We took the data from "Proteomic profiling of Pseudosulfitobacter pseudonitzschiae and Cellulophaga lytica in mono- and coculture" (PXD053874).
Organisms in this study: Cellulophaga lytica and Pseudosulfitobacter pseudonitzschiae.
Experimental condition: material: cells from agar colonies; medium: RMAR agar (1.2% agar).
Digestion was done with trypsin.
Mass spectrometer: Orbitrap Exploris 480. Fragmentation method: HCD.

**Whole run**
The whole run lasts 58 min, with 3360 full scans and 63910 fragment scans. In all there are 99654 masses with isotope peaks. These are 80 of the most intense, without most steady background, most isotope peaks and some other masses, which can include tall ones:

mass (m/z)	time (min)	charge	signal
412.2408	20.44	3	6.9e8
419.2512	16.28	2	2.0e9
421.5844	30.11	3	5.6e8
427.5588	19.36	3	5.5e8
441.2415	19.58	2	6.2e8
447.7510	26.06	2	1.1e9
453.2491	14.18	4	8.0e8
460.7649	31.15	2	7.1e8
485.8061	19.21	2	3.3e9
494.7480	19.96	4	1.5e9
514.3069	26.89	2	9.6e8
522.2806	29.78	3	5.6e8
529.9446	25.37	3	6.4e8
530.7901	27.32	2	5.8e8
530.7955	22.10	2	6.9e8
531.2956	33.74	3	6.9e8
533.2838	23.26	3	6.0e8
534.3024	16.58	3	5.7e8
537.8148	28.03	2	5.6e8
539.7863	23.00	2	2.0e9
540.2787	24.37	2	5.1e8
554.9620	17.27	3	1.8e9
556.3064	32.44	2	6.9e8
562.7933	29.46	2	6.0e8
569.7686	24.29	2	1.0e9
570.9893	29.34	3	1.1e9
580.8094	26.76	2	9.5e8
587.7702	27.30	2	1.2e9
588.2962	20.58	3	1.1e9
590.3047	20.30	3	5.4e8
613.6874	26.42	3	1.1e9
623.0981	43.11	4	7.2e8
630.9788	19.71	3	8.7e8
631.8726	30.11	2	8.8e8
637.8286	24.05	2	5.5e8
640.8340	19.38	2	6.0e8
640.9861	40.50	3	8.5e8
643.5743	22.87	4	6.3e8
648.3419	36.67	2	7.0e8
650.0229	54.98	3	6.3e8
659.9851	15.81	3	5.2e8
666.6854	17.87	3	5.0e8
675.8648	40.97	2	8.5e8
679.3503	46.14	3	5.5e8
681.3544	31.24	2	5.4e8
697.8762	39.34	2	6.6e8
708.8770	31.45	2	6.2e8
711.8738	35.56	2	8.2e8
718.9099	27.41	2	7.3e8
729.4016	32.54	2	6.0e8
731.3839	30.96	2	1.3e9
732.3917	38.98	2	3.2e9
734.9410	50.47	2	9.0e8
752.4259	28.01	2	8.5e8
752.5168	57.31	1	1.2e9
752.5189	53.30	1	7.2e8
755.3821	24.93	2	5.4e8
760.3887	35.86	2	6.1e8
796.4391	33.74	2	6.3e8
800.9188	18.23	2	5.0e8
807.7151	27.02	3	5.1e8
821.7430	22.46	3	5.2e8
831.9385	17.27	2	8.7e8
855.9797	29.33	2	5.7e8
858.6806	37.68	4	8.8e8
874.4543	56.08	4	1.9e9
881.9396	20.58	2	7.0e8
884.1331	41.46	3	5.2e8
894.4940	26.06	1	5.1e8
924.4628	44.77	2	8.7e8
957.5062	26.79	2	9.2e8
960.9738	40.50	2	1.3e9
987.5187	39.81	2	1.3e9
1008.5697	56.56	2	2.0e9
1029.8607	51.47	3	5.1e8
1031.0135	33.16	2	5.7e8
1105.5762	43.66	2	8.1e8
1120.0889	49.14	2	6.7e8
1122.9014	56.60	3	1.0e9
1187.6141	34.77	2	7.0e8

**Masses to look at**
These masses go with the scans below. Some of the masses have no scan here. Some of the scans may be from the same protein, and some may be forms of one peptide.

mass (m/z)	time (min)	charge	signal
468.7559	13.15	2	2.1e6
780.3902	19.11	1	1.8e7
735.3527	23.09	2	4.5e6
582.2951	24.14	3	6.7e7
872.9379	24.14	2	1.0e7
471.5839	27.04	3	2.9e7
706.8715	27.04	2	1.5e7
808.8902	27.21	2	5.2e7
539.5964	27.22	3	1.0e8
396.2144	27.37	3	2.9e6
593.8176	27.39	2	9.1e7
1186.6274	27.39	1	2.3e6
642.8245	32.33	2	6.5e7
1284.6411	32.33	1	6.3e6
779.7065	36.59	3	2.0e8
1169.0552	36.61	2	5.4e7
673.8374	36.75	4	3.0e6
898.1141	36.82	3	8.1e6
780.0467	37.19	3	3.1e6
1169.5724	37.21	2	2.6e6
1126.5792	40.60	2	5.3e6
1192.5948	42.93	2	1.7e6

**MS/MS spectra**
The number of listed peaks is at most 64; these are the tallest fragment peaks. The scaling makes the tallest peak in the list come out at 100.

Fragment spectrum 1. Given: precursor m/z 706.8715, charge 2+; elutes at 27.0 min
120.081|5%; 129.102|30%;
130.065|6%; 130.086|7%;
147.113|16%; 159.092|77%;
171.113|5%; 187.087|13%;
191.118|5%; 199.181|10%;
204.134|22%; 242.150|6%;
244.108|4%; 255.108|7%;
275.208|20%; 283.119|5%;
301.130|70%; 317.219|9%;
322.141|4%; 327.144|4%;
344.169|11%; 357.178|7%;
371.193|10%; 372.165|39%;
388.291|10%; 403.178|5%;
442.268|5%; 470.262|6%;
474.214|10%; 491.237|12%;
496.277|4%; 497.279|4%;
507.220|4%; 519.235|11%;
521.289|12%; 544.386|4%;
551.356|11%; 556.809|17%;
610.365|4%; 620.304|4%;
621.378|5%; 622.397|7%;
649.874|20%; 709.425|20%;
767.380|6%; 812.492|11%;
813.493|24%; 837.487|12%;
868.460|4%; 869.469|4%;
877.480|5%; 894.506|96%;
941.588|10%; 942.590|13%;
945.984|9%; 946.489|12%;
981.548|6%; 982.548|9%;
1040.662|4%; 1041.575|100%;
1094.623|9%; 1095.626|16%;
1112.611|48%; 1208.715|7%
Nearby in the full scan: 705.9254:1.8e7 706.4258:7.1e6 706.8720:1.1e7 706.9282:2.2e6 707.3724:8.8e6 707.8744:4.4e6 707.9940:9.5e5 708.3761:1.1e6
Ion assignments: y1 at 147.113, y2 at 275.208, y3 at 388.291, y4 at 551.356, y5 at 622.397, y6 at 709.425, y7 at 837.487, y8 at 894.506, y9 at 1041.575, y9(2+) at 521.289, y10 at 1112.611, y10(2+) at 556.809, b3 at 301.130, b4 at 372.165, b5 at 519.235, y1-H2O at 129.102, y1-NH3 at 130.086, y8-NH3 at 877.480, b3-H2O at 283.119, a4 at 344.169, a5 at 491.237, int GW at 244.108, int SAY at 322.141, imm(F) at 120.081, imm(W) at 159.092
ID: GGWAFGQSAYIKK (99%)
Probably co-isolated: IGAEVKPGDILIGK (2+), giving b2 at 171.113, y2 at 204.134, b3 at 242.150, y3 at 317.219, b4 at 371.193, b5 at 470.262, y8 at 812.492

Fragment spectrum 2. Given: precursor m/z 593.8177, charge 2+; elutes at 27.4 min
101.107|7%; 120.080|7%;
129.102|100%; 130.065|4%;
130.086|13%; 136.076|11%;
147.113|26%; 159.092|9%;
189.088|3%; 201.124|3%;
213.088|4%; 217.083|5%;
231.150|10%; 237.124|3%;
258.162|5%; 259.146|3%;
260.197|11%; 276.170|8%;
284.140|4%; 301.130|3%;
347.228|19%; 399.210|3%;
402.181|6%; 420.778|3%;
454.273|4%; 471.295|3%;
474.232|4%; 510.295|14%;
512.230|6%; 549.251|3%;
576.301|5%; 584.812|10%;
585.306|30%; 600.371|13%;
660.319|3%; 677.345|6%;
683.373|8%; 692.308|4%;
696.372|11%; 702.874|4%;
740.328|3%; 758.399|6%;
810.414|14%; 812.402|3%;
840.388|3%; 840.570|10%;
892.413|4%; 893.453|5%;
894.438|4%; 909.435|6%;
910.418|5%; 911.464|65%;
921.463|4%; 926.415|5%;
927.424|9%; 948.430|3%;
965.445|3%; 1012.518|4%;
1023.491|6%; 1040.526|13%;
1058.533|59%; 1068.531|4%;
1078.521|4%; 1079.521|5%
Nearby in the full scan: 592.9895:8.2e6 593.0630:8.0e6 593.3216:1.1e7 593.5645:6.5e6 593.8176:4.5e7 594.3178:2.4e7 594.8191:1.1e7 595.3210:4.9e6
Ion assignments: y1 at 147.113, y2 at 260.197, y3 at 347.228, y4 at 510.295, y5 at 696.372, y6 at 810.414, y7 at 911.464, y8 at 1058.533, b2 at 276.170, b5 at 677.345, b6 at 840.388, b7 at 927.424, b8 at 1040.526, y1-H2O at 129.102, y1-NH3 at 130.086, y7-H2O at 893.453, y7-NH3 at 894.438, b2-H2O at 258.162, b2-NH3 at 259.146, b4-NH3 at 474.232, b5-NH3 at 660.319, b7-H2O at 909.435, b7-NH3 at 910.418, b8-NH3 at 1023.491, a1 at 101.107, precursor-H2O(2+) at 584.812, precursor-NH3(2+) at 585.306, int SL at 201.124, int NW at 301.130, int TNW at 402.181, imm(F) at 120.080, imm(Y) at 136.076, imm(W) at 159.092
ID: KFTNWYSLK (99%)

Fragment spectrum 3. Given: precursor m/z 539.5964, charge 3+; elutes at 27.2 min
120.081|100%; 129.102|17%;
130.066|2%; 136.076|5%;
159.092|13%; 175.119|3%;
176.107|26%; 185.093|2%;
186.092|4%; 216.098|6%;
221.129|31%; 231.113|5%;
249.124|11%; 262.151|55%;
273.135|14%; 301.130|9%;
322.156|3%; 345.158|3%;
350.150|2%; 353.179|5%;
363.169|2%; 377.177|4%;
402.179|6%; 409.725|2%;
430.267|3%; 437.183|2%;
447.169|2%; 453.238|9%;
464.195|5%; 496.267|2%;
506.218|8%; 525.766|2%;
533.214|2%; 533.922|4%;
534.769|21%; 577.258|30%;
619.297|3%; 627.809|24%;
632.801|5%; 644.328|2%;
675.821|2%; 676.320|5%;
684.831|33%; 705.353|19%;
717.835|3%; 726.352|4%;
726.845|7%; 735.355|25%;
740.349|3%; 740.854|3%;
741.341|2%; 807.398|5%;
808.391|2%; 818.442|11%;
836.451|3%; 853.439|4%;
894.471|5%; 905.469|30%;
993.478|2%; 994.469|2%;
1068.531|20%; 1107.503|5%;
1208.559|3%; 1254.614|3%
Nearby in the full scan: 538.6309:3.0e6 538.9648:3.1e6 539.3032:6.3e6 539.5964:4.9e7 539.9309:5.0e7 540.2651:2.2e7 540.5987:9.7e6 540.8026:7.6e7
Ion assignments: y1 at 175.119, y2 at 262.151, y3 at 377.177, y4 at 506.218, y5 at 577.258, y6 at 705.353, y6(2+) at 353.179, y7 at 818.442, y7(2+) at 409.725, y8 at 905.469, y8(2+) at 453.238, y9 at 1068.531, y9(2+) at 534.769, y10 at 1254.614, y10(2+) at 627.809, y11(2+) at 684.831, y12(2+) at 735.355, b2 at 249.124, b3 at 363.169, y9-H2O(2+) at 525.766, y10-NH3(2+) at 619.297, y11-H2O(2+) at 675.821, y11-NH3(2+) at 676.320, y12-H2O(2+) at 726.352, y12-NH3(2+) at 726.845, b2-H2O at 231.113, b3-H2O at 345.158, a2 at 221.129, precursor-NH3(3+) at 533.922, int TN at 216.098, int NW-CO at 273.135, int NW at 301.130, int WY-CO at 322.156, int WY at 350.150, int TNW at 402.179, int WYS at 437.183, int NWY at 464.195, imm(F) at 120.081, imm(Y) at 136.076, imm(W) at 159.092
ID: FTNWYSLKAEDSR (99%)

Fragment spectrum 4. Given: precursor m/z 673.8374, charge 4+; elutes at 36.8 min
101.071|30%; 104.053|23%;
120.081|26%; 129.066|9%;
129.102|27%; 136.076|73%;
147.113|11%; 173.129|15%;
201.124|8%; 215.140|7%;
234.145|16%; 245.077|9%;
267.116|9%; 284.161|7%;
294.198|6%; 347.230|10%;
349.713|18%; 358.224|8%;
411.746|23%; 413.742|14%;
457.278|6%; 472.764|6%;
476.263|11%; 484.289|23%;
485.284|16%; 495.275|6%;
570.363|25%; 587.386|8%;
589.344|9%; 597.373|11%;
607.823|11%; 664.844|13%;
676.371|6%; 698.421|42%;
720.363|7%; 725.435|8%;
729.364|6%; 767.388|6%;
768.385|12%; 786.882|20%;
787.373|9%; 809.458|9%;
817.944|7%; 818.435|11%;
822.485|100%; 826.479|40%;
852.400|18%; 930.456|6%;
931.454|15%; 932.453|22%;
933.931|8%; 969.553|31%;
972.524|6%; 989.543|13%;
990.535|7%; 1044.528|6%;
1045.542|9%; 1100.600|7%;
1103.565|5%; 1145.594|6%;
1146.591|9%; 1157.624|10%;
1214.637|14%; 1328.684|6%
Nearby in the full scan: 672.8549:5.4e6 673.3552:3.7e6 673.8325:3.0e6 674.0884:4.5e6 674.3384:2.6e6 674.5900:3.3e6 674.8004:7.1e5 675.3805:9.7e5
Ion assignments: y1 at 147.113, y2 at 234.145, y3 at 347.230, y4 at 484.289, y5 at 597.373, y6 at 725.435, y7 at 822.485, y7(2+) at 411.746, y8 at 969.553, y8(2+) at 485.284, y9 at 1100.600, y10 at 1157.624, y11 at 1214.637, y11(2+) at 607.823, y12 at 1328.684, y12(2+) at 664.844, y13(2+) at 729.364, y14(2+) at 786.882, y15(2+) at 852.400, y16(2+) at 933.931, b2 at 129.066, b5 at 457.278, b6 at 570.363, b7 at 698.421, b7(2+) at 349.713, b8 at 826.479, b8(2+) at 413.742, b9 at 989.543, b9(2+) at 495.275, y1-H2O at 129.102, y13-H2O(2+) at 720.363, b8-NH3 at 809.458, b9-NH3 at 972.524, b10-NH3 at 1103.565, a2 at 101.071, int IS-CO at 173.129, int IS at 201.124, int TL at 215.140, int DE at 245.077, int PQLH at 476.263, int PQLHI at 589.344, imm(M) at 104.053, imm(F) at 120.081, imm(Y) at 136.076
ID: AGVKTLQQYMDENGGMFPQLHISK (99%)

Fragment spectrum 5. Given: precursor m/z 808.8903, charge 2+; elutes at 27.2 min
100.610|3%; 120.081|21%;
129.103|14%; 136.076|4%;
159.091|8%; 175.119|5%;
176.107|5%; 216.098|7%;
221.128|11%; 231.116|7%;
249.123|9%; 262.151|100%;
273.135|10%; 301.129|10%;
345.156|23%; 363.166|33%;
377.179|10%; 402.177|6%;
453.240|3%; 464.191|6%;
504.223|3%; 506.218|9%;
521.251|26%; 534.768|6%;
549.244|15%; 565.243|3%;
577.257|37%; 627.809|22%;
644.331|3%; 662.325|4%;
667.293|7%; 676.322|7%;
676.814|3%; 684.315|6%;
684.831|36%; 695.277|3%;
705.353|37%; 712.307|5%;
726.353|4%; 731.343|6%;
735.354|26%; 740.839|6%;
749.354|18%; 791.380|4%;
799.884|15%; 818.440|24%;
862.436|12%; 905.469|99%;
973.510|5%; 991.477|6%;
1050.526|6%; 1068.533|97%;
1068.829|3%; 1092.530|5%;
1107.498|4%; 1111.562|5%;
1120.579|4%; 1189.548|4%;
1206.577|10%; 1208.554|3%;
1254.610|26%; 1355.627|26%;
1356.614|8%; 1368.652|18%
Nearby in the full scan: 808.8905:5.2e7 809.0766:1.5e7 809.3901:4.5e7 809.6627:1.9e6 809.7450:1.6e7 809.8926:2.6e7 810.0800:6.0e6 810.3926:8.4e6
Same neutral mass as scan 3, at another charge and at about the same time. Recurring here: scan 3's y8, y8(2+), y9, y9(2+), y10, y10(2+), y11(2+) and y12(2+).
Ion assignments: y1 at 175.119, y2 at 262.151, y3 at 377.179, y4 at 506.218, y5 at 577.257, y6 at 705.353, y7 at 818.440, y8 at 905.469, y8(2+) at 453.240, y9 at 1068.533, y9(2+) at 534.768, y10 at 1254.610, y10(2+) at 627.809, y11 at 1368.652, y11(2+) at 684.831, y12(2+) at 735.354, b2 at 249.123, b3 at 363.166, b4 at 549.244, b5 at 712.307, b9 at 1111.562, b11 at 1355.627, y9-H2O at 1050.526, y11-NH3(2+) at 676.322, y12-H2O(2+) at 726.353, b3-H2O at 345.156, b5-NH3 at 695.277, a2 at 221.128, a4 at 521.251, a5 at 684.315, precursor-H2O(2+) at 799.884, int TN at 216.098, int NW-CO at 273.135, int NW at 301.129, int TNW at 402.177, int NWY at 464.191, int TNWY at 565.243, imm(F) at 120.081, imm(Y) at 136.076, imm(W) at 159.091
ID: FTNWYSLKAEDSR (99%)

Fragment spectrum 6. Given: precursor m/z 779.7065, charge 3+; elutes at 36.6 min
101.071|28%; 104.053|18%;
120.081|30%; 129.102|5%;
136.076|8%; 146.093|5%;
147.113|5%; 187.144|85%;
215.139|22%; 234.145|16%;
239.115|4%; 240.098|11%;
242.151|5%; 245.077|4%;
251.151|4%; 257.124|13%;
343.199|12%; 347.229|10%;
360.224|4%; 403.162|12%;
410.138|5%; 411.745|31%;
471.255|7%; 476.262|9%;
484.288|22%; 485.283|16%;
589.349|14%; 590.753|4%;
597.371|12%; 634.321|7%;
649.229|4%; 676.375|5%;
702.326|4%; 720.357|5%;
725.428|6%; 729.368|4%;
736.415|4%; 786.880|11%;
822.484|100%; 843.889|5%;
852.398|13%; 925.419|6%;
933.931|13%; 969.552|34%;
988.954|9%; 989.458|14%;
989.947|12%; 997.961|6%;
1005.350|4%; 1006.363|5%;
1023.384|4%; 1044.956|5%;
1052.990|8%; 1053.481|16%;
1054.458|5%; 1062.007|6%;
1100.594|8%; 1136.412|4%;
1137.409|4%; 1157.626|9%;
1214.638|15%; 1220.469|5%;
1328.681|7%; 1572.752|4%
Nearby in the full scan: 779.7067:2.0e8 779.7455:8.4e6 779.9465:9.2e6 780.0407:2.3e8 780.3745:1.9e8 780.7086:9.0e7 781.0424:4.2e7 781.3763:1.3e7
Against scan 4, the neutral mass is about 355.22 Da lighter. Shared peaks include that scan's y9, y10, y11, y12, y13(2+), y14(2+), y15(2+) and y16(2+). Shifted by that mass: that scan's b6 to 215.139 (b2 here), b7 to 343.199 (b3 here), b8 to 471.255 (b4 here), b9 to 634.321 (b5 here).
Ion assignments: y1 at 147.113, y2 at 234.145, y3 at 347.229, y4 at 484.288, y5 at 597.371, y6 at 725.428, y7 at 822.484, y7(2+) at 411.745, y8 at 969.552, y8(2+) at 485.283, y9 at 1100.594, y10 at 1157.626, y11 at 1214.638, y12 at 1328.681, y13(2+) at 729.368, y14 at 1572.752, y14(2+) at 786.880, y15(2+) at 852.398, y16(2+) at 933.931, y17(2+) at 997.961, b2 at 215.139, b3 at 343.199, b4 at 471.255, b5 at 634.321, y1-H2O at 129.102, y13-H2O(2+) at 720.357, y15-NH3(2+) at 843.889, y16-NH3(2+) at 925.419, y17-H2O(2+) at 988.954, y18-H2O(2+) at 1052.990, y18-NH3(2+) at 1053.481, a2 at 187.144, int LQ at 242.151, int DE at 245.077, int LH at 251.151, int QQ at 257.124, int YMD at 410.138, int PQLH at 476.262, int PQLHI at 589.349, int PQLHIS at 676.375, imm(Q) at 101.071, imm(M) at 104.053, imm(F) at 120.081, imm(Y) at 136.076, y17-H2O(2+) M+1 at 989.458
ID: TLQQYMDENGGMFPQLHISK (99%)

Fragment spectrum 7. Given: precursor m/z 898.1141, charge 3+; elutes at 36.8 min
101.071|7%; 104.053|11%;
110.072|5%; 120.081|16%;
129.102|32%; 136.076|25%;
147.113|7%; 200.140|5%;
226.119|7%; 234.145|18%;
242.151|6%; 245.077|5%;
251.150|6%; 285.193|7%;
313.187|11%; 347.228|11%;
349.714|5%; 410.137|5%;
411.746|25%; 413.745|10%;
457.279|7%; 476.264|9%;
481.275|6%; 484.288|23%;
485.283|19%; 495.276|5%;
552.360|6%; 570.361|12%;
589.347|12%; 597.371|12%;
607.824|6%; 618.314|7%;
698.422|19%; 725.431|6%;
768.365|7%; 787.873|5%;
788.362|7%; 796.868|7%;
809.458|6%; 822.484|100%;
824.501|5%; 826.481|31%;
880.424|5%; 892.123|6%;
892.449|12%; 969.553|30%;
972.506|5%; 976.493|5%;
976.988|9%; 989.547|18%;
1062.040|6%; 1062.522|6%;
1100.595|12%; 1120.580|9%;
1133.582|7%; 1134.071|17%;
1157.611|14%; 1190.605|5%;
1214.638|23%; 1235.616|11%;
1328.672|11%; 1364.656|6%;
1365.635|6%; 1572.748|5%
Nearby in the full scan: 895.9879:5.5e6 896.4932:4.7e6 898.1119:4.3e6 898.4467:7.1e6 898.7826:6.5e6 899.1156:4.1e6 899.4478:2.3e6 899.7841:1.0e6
Same neutral mass as scan 4, in a different charge state and at about the same time. Shared peaks include scan 4's y7(2+), y8, y8(2+), y9, y10, y11, y11(2+) and y12.
Ion assignments: y1 at 147.113, y2 at 234.145, y3 at 347.228, y4 at 484.288, y5 at 597.371, y6 at 725.431, y7 at 822.484, y7(2+) at 411.746, y8 at 969.553, y8(2+) at 485.283, y9 at 1100.595, y10 at 1157.611, y11 at 1214.638, y11(2+) at 607.824, y12 at 1328.672, y14 at 1572.748, b5 at 457.279, b6 at 570.361, b7 at 698.422, b7(2+) at 349.714, b8 at 826.481, b8(2+) at 413.745, b9 at 989.547, b9(2+) at 495.276, b10 at 1120.580, b11 at 1235.616, b11(2+) at 618.314, b12 at 1364.656, b14(2+) at 768.365, b15(2+) at 796.868, y1-H2O at 129.102, b6-H2O at 552.360, b8-NH3 at 809.458, b9-NH3 at 972.506, b15-H2O(2+) at 787.873, b15-NH3(2+) at 788.362, a2 at 101.071, a3 at 200.140, precursor-H2O(3+) at 892.123, precursor-NH3(3+) at 892.449, int PQ at 226.119, int LQ at 242.151, int DE at 245.077, int LH at 251.150, int GVK at 285.193, int YMD at 410.137, int PQLH at 476.264, int PQLHI at 589.347, imm(M) at 104.053, imm(H) at 110.072, imm(F) at 120.081, imm(Y) at 136.076
ID: AGVKTLQQYMDENGGMFPQLHISK (99%)

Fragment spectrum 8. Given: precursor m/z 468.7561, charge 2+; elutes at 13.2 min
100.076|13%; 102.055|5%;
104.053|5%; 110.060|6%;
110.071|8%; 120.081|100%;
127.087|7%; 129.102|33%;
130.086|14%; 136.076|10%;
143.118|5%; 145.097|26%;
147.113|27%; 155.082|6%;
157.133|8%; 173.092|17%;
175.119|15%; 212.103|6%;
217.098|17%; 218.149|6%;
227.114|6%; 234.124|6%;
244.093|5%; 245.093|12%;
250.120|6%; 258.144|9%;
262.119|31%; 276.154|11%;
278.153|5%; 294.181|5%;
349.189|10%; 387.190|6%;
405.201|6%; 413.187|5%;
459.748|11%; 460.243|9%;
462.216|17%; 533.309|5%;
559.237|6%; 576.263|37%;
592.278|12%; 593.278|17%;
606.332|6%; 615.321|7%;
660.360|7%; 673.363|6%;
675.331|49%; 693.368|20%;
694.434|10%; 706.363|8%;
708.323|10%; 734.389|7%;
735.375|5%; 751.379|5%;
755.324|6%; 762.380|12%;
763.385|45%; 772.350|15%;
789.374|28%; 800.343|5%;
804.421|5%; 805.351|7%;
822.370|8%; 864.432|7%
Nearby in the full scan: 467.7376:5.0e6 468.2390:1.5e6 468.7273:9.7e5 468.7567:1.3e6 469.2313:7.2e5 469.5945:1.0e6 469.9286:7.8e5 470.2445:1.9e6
Ion assignments: y1 at 175.119, y5 at 606.332, y6 at 693.368, b6 at 615.321, b2-NH3 at 227.114, precursor-H2O(2+) at 459.748, precursor-NH3(2+) at 460.243, int SGI at 258.144, imm(F) at 120.081
ID: SRSGINFR (80%)

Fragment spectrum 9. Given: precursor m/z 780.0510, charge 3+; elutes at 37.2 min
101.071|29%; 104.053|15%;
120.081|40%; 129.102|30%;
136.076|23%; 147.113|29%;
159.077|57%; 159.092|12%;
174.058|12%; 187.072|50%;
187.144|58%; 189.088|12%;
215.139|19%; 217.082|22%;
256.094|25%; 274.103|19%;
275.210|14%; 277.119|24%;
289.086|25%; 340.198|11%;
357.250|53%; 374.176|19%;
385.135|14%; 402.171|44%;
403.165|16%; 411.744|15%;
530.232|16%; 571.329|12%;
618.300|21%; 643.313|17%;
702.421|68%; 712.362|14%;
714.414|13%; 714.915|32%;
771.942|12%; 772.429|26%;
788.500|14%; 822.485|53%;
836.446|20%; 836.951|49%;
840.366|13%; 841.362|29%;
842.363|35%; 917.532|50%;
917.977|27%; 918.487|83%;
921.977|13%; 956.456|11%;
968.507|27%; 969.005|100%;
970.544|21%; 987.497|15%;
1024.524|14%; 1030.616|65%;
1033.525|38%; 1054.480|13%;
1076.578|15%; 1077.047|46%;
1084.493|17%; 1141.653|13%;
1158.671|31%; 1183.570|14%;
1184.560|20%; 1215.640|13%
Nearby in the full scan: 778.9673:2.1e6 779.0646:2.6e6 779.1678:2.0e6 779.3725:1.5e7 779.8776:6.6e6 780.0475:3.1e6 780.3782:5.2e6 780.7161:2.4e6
Ion assignments: y1 at 147.113, y7 at 822.485, y7(2+) at 411.744, b2 at 215.139, y1-H2O at 129.102, a2 at 187.144, imm(Q) at 101.071, imm(M) at 104.053, imm(F) at 120.081, imm(Y) at 136.076
ID: TLQQYMDENGGMFPQLHISK isolated at M+1 (40%) or TLQQYMDEN[Deamidated]GGMFPQLHISK (5%)
The 1 Da shift has two readings: isotope or deamidation.

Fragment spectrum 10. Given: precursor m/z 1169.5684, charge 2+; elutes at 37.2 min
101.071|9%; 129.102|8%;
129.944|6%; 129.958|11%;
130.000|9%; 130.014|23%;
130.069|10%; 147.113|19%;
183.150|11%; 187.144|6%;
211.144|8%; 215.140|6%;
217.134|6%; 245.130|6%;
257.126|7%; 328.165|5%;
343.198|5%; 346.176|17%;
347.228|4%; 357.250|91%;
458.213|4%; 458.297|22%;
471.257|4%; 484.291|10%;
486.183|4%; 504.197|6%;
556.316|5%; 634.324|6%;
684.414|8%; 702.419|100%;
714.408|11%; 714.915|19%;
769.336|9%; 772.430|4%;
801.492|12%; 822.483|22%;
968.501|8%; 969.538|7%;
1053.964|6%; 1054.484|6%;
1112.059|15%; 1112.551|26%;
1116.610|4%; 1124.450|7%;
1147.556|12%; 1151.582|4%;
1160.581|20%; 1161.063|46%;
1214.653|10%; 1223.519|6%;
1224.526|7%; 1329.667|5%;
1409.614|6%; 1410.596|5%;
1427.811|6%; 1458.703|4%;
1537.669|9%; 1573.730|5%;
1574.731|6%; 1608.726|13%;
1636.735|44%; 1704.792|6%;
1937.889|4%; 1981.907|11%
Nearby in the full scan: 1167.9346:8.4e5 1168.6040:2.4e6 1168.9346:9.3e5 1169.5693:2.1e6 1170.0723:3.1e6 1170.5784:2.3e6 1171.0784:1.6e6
Against scan 6, the neutral mass is about 1.02 Da heavier. The peaks in common include scan 6's b4, b5, y1, y3, y4, y7, y8 and y11.
Ion assignments: y1 at 147.113, y3 at 347.228, y4 at 484.291, y7 at 822.483, y8 at 969.538, y11 at 1214.653, y12 at 1329.667, y13 at 1458.703, y14 at 1573.730, y15 at 1704.792, b2 at 215.140, b3 at 343.198, b4 at 471.257, b5 at 634.324, b9 at 1124.450, y1-H2O at 129.102, y18-NH3(2+) at 1053.964, a2 at 187.144, imm(Q) at 101.071, y14 M+1 at 1574.731
ID: TLQQYMDEN[Deamidated]GGMFPQLHISK (90%)

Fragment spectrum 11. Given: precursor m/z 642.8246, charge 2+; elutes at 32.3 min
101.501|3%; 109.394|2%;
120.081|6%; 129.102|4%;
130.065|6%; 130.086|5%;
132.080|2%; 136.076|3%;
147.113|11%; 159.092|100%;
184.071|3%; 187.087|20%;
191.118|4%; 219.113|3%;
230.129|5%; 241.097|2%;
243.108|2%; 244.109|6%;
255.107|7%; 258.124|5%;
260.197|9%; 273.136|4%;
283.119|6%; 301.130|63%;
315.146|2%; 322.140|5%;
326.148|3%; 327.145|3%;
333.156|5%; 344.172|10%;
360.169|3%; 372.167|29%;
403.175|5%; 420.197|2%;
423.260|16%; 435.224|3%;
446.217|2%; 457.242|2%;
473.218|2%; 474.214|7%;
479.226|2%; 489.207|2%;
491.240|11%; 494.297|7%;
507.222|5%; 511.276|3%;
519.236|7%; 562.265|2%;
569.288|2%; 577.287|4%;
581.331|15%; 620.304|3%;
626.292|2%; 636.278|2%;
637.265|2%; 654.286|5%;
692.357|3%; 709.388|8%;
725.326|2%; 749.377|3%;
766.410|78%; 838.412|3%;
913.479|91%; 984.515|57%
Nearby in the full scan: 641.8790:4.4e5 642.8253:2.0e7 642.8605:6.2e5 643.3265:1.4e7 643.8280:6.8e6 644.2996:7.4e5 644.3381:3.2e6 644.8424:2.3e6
Relative to scan 1, this peptide measures about 128.09 Da lighter. Shared peaks include scan 1's b3, b4, b5 and y1. Shifted by that mass: that scan's y3 to 260.197 (y2 here), y4 to 423.260 (y3 here), y5 to 494.297 (y4 here), y6 to 581.331 (y5 here), y7 to 709.388 (y6 here).
Ion assignments: y1 at 147.113, y2 at 260.197, y3 at 423.260, y4 at 494.297, y5 at 581.331, y6 at 709.388, y7 at 766.410, y8 at 913.479, y8(2+) at 457.242, y9 at 984.515, b3 at 301.130, b4 at 372.167, b5 at 519.236, y1-H2O at 129.102, y1-NH3 at 130.086, y6-NH3 at 692.357, y7-NH3 at 749.377, y10-NH3(2+) at 577.287, b3-H2O at 283.119, a3 at 273.136, a4 at 344.172, a5 at 491.240, int AF-CO at 191.118, int AF at 219.113, int WA-CO at 230.129, int GW at 244.109, int WA at 258.124, int GWA at 315.146, int SAY at 322.140, int FGQ at 333.156, int SAYI at 435.224, imm(F) at 120.081, imm(Y) at 136.076, imm(W) at 159.092
ID: GGWAFGQSAYIK (99%)

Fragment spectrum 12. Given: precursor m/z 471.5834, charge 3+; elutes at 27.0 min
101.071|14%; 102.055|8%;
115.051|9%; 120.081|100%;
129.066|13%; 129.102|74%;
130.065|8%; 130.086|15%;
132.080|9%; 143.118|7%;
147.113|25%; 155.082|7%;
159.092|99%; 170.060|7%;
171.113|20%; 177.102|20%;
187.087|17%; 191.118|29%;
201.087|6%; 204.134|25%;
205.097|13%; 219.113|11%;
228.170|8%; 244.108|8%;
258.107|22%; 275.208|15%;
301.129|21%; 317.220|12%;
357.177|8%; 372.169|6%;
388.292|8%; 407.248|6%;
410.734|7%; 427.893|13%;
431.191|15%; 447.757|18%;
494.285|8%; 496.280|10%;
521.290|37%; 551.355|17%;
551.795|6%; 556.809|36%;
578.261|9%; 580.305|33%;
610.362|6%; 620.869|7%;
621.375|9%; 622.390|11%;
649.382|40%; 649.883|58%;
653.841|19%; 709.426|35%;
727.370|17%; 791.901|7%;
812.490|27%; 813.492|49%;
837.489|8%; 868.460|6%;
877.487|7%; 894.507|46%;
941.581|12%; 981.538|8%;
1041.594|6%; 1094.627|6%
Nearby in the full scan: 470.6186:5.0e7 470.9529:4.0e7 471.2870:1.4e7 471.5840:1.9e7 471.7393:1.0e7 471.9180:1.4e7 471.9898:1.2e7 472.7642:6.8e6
The same neutral mass as scan 1, in a different charge state and at about the same time. Recurring here: that scan's y3, y4, y5, y6, y7, y8, y9(2+) and y10(2+).
Ion assignments: y1 at 147.113, y2 at 275.208, y3 at 388.292, y4 at 551.355, y5 at 622.390, y6 at 709.426, y7 at 837.489, y8 at 894.507, y8(2+) at 447.757, y9(2+) at 521.290, y10(2+) at 556.809, b2 at 115.051, b3 at 301.129, b4 at 372.169, y1-H2O at 129.102, y1-NH3 at 130.086, y7-NH3(2+) at 410.734, y8-NH3 at 877.487, int FG-CO at 177.102, int AF-CO at 191.118, int FG at 205.097, int AF at 219.113, int GW at 244.108, imm(Q) at 101.071, imm(F) at 120.081, imm(W) at 159.092
ID: GGWAFGQSAYIKK (99%)

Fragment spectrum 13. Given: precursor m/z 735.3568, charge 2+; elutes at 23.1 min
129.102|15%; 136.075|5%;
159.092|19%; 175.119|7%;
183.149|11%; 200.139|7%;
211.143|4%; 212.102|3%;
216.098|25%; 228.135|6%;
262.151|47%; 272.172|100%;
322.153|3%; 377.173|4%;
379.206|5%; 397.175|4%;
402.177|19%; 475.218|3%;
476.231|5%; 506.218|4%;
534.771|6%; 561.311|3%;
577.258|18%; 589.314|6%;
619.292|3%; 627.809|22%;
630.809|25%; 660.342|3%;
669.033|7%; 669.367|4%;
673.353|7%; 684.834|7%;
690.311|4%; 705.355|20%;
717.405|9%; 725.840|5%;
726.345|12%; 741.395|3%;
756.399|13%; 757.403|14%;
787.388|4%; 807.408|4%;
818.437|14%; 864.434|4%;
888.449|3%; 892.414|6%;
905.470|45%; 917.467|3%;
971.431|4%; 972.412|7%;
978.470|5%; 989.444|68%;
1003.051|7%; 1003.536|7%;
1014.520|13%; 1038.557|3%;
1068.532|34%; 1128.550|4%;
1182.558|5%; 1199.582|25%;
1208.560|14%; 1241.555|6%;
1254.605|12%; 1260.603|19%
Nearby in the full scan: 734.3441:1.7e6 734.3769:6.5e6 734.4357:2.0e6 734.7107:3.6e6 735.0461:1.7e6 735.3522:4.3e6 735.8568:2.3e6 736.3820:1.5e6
Against scan 5, the neutral mass is about 147.07 Da lighter. Recurring here: that scan's y6, y7, y8, y9, y9(2+), y10, y10(2+) and y11(2+). Moved by the same mass: that scan's b3 to 216.098 (b2 here), b4 to 402.177 (b3 here), b11 to 1208.560 (b10 here).
Ion assignments: y1 at 175.119, y2 at 262.151, y4 at 506.218, y5 at 577.258, y6 at 705.355, y7 at 818.437, y8 at 905.470, y9 at 1068.532, y9(2+) at 534.771, y10 at 1254.605, y10(2+) at 627.809, y11(2+) at 684.834, b2 at 216.098, b3 at 402.177, b10 at 1208.560, y8-NH3 at 888.449, y10-NH3(2+) at 619.292, precursor-H2O(2+) at 726.345, int KA at 200.139, imm(Y) at 136.075, imm(W) at 159.092
ID: TNWYSLKAEDSR (99%)

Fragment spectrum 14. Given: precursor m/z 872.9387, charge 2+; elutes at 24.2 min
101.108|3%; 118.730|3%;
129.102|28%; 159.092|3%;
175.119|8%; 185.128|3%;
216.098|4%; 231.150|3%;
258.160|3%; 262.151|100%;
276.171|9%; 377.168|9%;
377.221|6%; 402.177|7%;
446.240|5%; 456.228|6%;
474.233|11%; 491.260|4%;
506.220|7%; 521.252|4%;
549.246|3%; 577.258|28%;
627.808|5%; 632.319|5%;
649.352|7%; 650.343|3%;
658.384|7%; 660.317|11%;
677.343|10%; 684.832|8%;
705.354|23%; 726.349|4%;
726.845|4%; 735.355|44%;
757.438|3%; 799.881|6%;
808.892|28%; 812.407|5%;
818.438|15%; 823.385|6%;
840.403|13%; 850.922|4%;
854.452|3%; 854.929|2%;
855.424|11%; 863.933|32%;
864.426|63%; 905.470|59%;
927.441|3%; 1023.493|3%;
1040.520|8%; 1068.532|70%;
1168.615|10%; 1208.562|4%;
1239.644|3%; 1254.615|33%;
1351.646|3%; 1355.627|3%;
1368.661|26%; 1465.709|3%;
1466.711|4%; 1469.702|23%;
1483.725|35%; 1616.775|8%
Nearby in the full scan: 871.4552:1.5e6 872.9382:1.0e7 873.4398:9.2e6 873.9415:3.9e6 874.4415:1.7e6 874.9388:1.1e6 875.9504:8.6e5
Relative to scan 3, this peptide measures about 128.10 Da heavier. Shared peaks include scan 3's y6, y7, y8, y9, y10, y10(2+), y11(2+) and y12(2+). Shifted by that mass: scan 3's b2 to 377.221 (b3 here), b3 to 491.260 (b4 here).
Ion assignments: y1 at 175.119, y2 at 262.151, y4 at 506.220, y5 at 577.258, y6 at 705.354, y7 at 818.438, y8 at 905.470, y9 at 1068.532, y10 at 1254.615, y10(2+) at 627.808, y11 at 1368.661, y11(2+) at 684.832, y12 at 1469.702, y12(2+) at 735.355, y13 at 1616.775, y13(2+) at 808.892, b2 at 276.171, b3 at 377.221, b4 at 491.260, b5 at 677.343, b6 at 840.403, b7 at 927.441, b8 at 1040.520, b9 at 1168.615, b10 at 1239.644, b12 at 1483.725, y12-H2O(2+) at 726.349, y12-NH3(2+) at 726.845, y13-H2O(2+) at 799.881, b2-H2O at 258.160, b4-NH3 at 474.233, b5-NH3 at 660.317, b6-NH3 at 823.385, b8-NH3 at 1023.493, b12-H2O at 1465.709, a1 at 101.108, a6 at 812.407, precursor-H2O(2+) at 863.933, precursor-NH3(2+) at 864.426, int TN at 216.098, int TNW at 402.177, int FTNW at 549.246, imm(W) at 159.092, b12-H2O M+1 at 1466.711
ID: KFTNWYSLKAEDSR (99%)

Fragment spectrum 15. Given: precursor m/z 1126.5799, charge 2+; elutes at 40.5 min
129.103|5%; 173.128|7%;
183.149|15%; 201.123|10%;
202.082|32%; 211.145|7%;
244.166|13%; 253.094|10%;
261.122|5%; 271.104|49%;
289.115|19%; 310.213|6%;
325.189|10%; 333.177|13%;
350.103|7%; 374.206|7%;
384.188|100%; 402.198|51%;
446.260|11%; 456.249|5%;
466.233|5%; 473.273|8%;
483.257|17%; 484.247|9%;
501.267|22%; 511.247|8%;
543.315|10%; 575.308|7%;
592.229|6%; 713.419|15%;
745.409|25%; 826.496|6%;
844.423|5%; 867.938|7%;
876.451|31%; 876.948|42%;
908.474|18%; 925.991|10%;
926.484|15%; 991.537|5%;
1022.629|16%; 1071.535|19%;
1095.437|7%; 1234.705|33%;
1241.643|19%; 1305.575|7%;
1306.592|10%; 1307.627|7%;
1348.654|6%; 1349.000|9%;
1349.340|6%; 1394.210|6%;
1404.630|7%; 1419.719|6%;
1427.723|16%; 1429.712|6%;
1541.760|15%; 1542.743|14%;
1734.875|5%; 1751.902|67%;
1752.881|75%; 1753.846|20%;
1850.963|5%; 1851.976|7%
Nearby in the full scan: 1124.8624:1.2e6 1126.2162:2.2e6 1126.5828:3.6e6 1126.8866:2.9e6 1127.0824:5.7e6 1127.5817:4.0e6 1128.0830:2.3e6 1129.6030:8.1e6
Ion assignments: y3 at 333.177, y4 at 446.260, y5 at 575.308, y7 at 745.409, y8 at 908.474, y9 at 1071.535, y11 at 1241.643, y13 at 1427.723, y14 at 1541.760, y16 at 1751.902, y16(2+) at 876.451, y17 at 1850.963, y17(2+) at 925.991, b2 at 202.082, b3 at 289.115, b4 at 402.198, b5 at 501.267, y1-H2O at 129.103, y16-NH3 at 1734.875, y16-NH3(2+) at 867.938, b3-H2O at 271.104, b4-H2O at 384.188, b5-H2O at 483.257, b5-NH3 at 484.247, a3 at 261.122, a4 at 374.206, a5 at 473.273, int SI-CO at 173.128, int PI-CO at 183.149, int SI at 201.123, int PI at 211.145, int IVP at 310.213, int PIN at 325.189, y16(2+) M+1 at 876.948, y17 M+1 at 1851.976
ID: NSSIVPINGEGLYYGLEIGEK (99%)

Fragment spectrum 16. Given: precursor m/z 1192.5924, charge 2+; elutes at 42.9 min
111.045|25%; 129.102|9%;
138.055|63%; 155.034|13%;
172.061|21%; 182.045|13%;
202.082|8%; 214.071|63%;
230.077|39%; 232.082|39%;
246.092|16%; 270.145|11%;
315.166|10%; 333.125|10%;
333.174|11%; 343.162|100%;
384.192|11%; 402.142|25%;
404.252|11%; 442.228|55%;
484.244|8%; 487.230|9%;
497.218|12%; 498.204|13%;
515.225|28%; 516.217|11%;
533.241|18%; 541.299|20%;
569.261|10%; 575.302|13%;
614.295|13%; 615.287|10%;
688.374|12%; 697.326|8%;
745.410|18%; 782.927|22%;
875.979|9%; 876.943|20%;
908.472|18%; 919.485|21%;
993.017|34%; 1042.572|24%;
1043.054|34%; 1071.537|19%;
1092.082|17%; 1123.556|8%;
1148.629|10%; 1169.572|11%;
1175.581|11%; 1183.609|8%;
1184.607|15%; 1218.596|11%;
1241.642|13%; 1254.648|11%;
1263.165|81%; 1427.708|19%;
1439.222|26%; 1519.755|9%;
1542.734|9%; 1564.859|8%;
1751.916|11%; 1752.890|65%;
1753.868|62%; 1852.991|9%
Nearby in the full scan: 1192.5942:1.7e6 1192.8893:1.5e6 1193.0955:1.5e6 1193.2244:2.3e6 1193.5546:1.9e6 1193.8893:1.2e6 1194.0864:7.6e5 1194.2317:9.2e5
Against scan 15, this peptide measures about 132.03 Da heavier. The peaks in common include scan 15's y3, y5, y7, y8, y9, y11 and y13.
Ion assignments: y3 at 333.174, y5 at 575.302, y7 at 745.410, y8 at 908.472, y9 at 1071.537, y10 at 1184.607, y11 at 1241.642, y13 at 1427.708, y14 at 1542.734, y16 at 1752.890, y16(2+) at 876.943, b2 at 246.092, b3 at 333.125, b5 at 533.241, y1-H2O at 129.102, y3-H2O at 315.166, b4-H2O at 402.142, b5-H2O at 515.225, b5-NH3 at 516.217, b6-H2O at 614.295, b6-NH3 at 615.287, int PIN[Deamidated]GEG at 569.261
ID: MNSSIVPIN[Deamidated]GEGLYYGLEIGEK (99%)

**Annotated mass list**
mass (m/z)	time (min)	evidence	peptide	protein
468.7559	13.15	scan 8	SRSGINFR (uncertain)	RagB/SusD domain-containing protein (F0RI26), if the peptide is right
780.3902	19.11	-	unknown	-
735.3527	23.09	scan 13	TNWYSLKAEDSR	RagB/SusD domain-containing protein (F0RI26)
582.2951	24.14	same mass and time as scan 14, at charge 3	KFTNWYSLKAEDSR	RagB/SusD domain-containing protein (F0RI26)
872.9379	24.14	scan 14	KFTNWYSLKAEDSR	RagB/SusD domain-containing protein (F0RI26)
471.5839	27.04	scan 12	GGWAFGQSAYIKK	RagB/SusD domain-containing protein (F0RI26)
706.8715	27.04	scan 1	GGWAFGQSAYIKK	RagB/SusD domain-containing protein (F0RI26)
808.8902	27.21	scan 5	FTNWYSLKAEDSR	RagB/SusD domain-containing protein (F0RI26)
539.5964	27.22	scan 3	FTNWYSLKAEDSR	RagB/SusD domain-containing protein (F0RI26)
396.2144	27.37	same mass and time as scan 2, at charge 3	KFTNWYSLK	RagB/SusD domain-containing protein (F0RI26)
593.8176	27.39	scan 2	KFTNWYSLK	RagB/SusD domain-containing protein (F0RI26)
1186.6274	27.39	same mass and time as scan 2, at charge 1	KFTNWYSLK	RagB/SusD domain-containing protein (F0RI26)
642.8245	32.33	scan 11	GGWAFGQSAYIK	RagB/SusD domain-containing protein (F0RI26)
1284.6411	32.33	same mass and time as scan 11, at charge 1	GGWAFGQSAYIK	RagB/SusD domain-containing protein (F0RI26)
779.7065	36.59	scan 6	TLQQYMDENGGMFPQLHISK	RagB/SusD domain-containing protein (F0RI26)
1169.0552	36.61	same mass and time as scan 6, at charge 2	TLQQYMDENGGMFPQLHISK	RagB/SusD domain-containing protein (F0RI26)
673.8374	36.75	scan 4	AGVKTLQQYMDENGGMFPQLHISK	RagB/SusD domain-containing protein (F0RI26)
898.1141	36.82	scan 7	AGVKTLQQYMDENGGMFPQLHISK	RagB/SusD domain-containing protein (F0RI26)
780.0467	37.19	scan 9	TLQQYMDENGGMFPQLHISK isolated at M+1 (only a guess)	RagB/SusD domain-containing protein (F0RI26), if the peptide is right
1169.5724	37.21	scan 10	TLQQYMDEN[Deamidated]GGMFPQLHISK	RagB/SusD domain-containing protein (F0RI26)
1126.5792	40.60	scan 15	NSSIVPINGEGLYYGLEIGEK	RagB/SusD domain-containing protein (F0RI26)
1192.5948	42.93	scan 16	MNSSIVPIN[Deamidated]GEGLYYGLEIGEK	RagB/SusD domain-containing protein (F0RI26)

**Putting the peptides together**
- Scans 1, 2, 3, 4, 5, 6, 7, 10, 11, 12, 13, 14, 15 and 16: 10 peptides of RagB/SusD domain-containing protein (Celly_2490, F0RI26). These scans cover residues 346-393 and 437-460 of its 576 residues. Scans 8 and 9 may belong here too.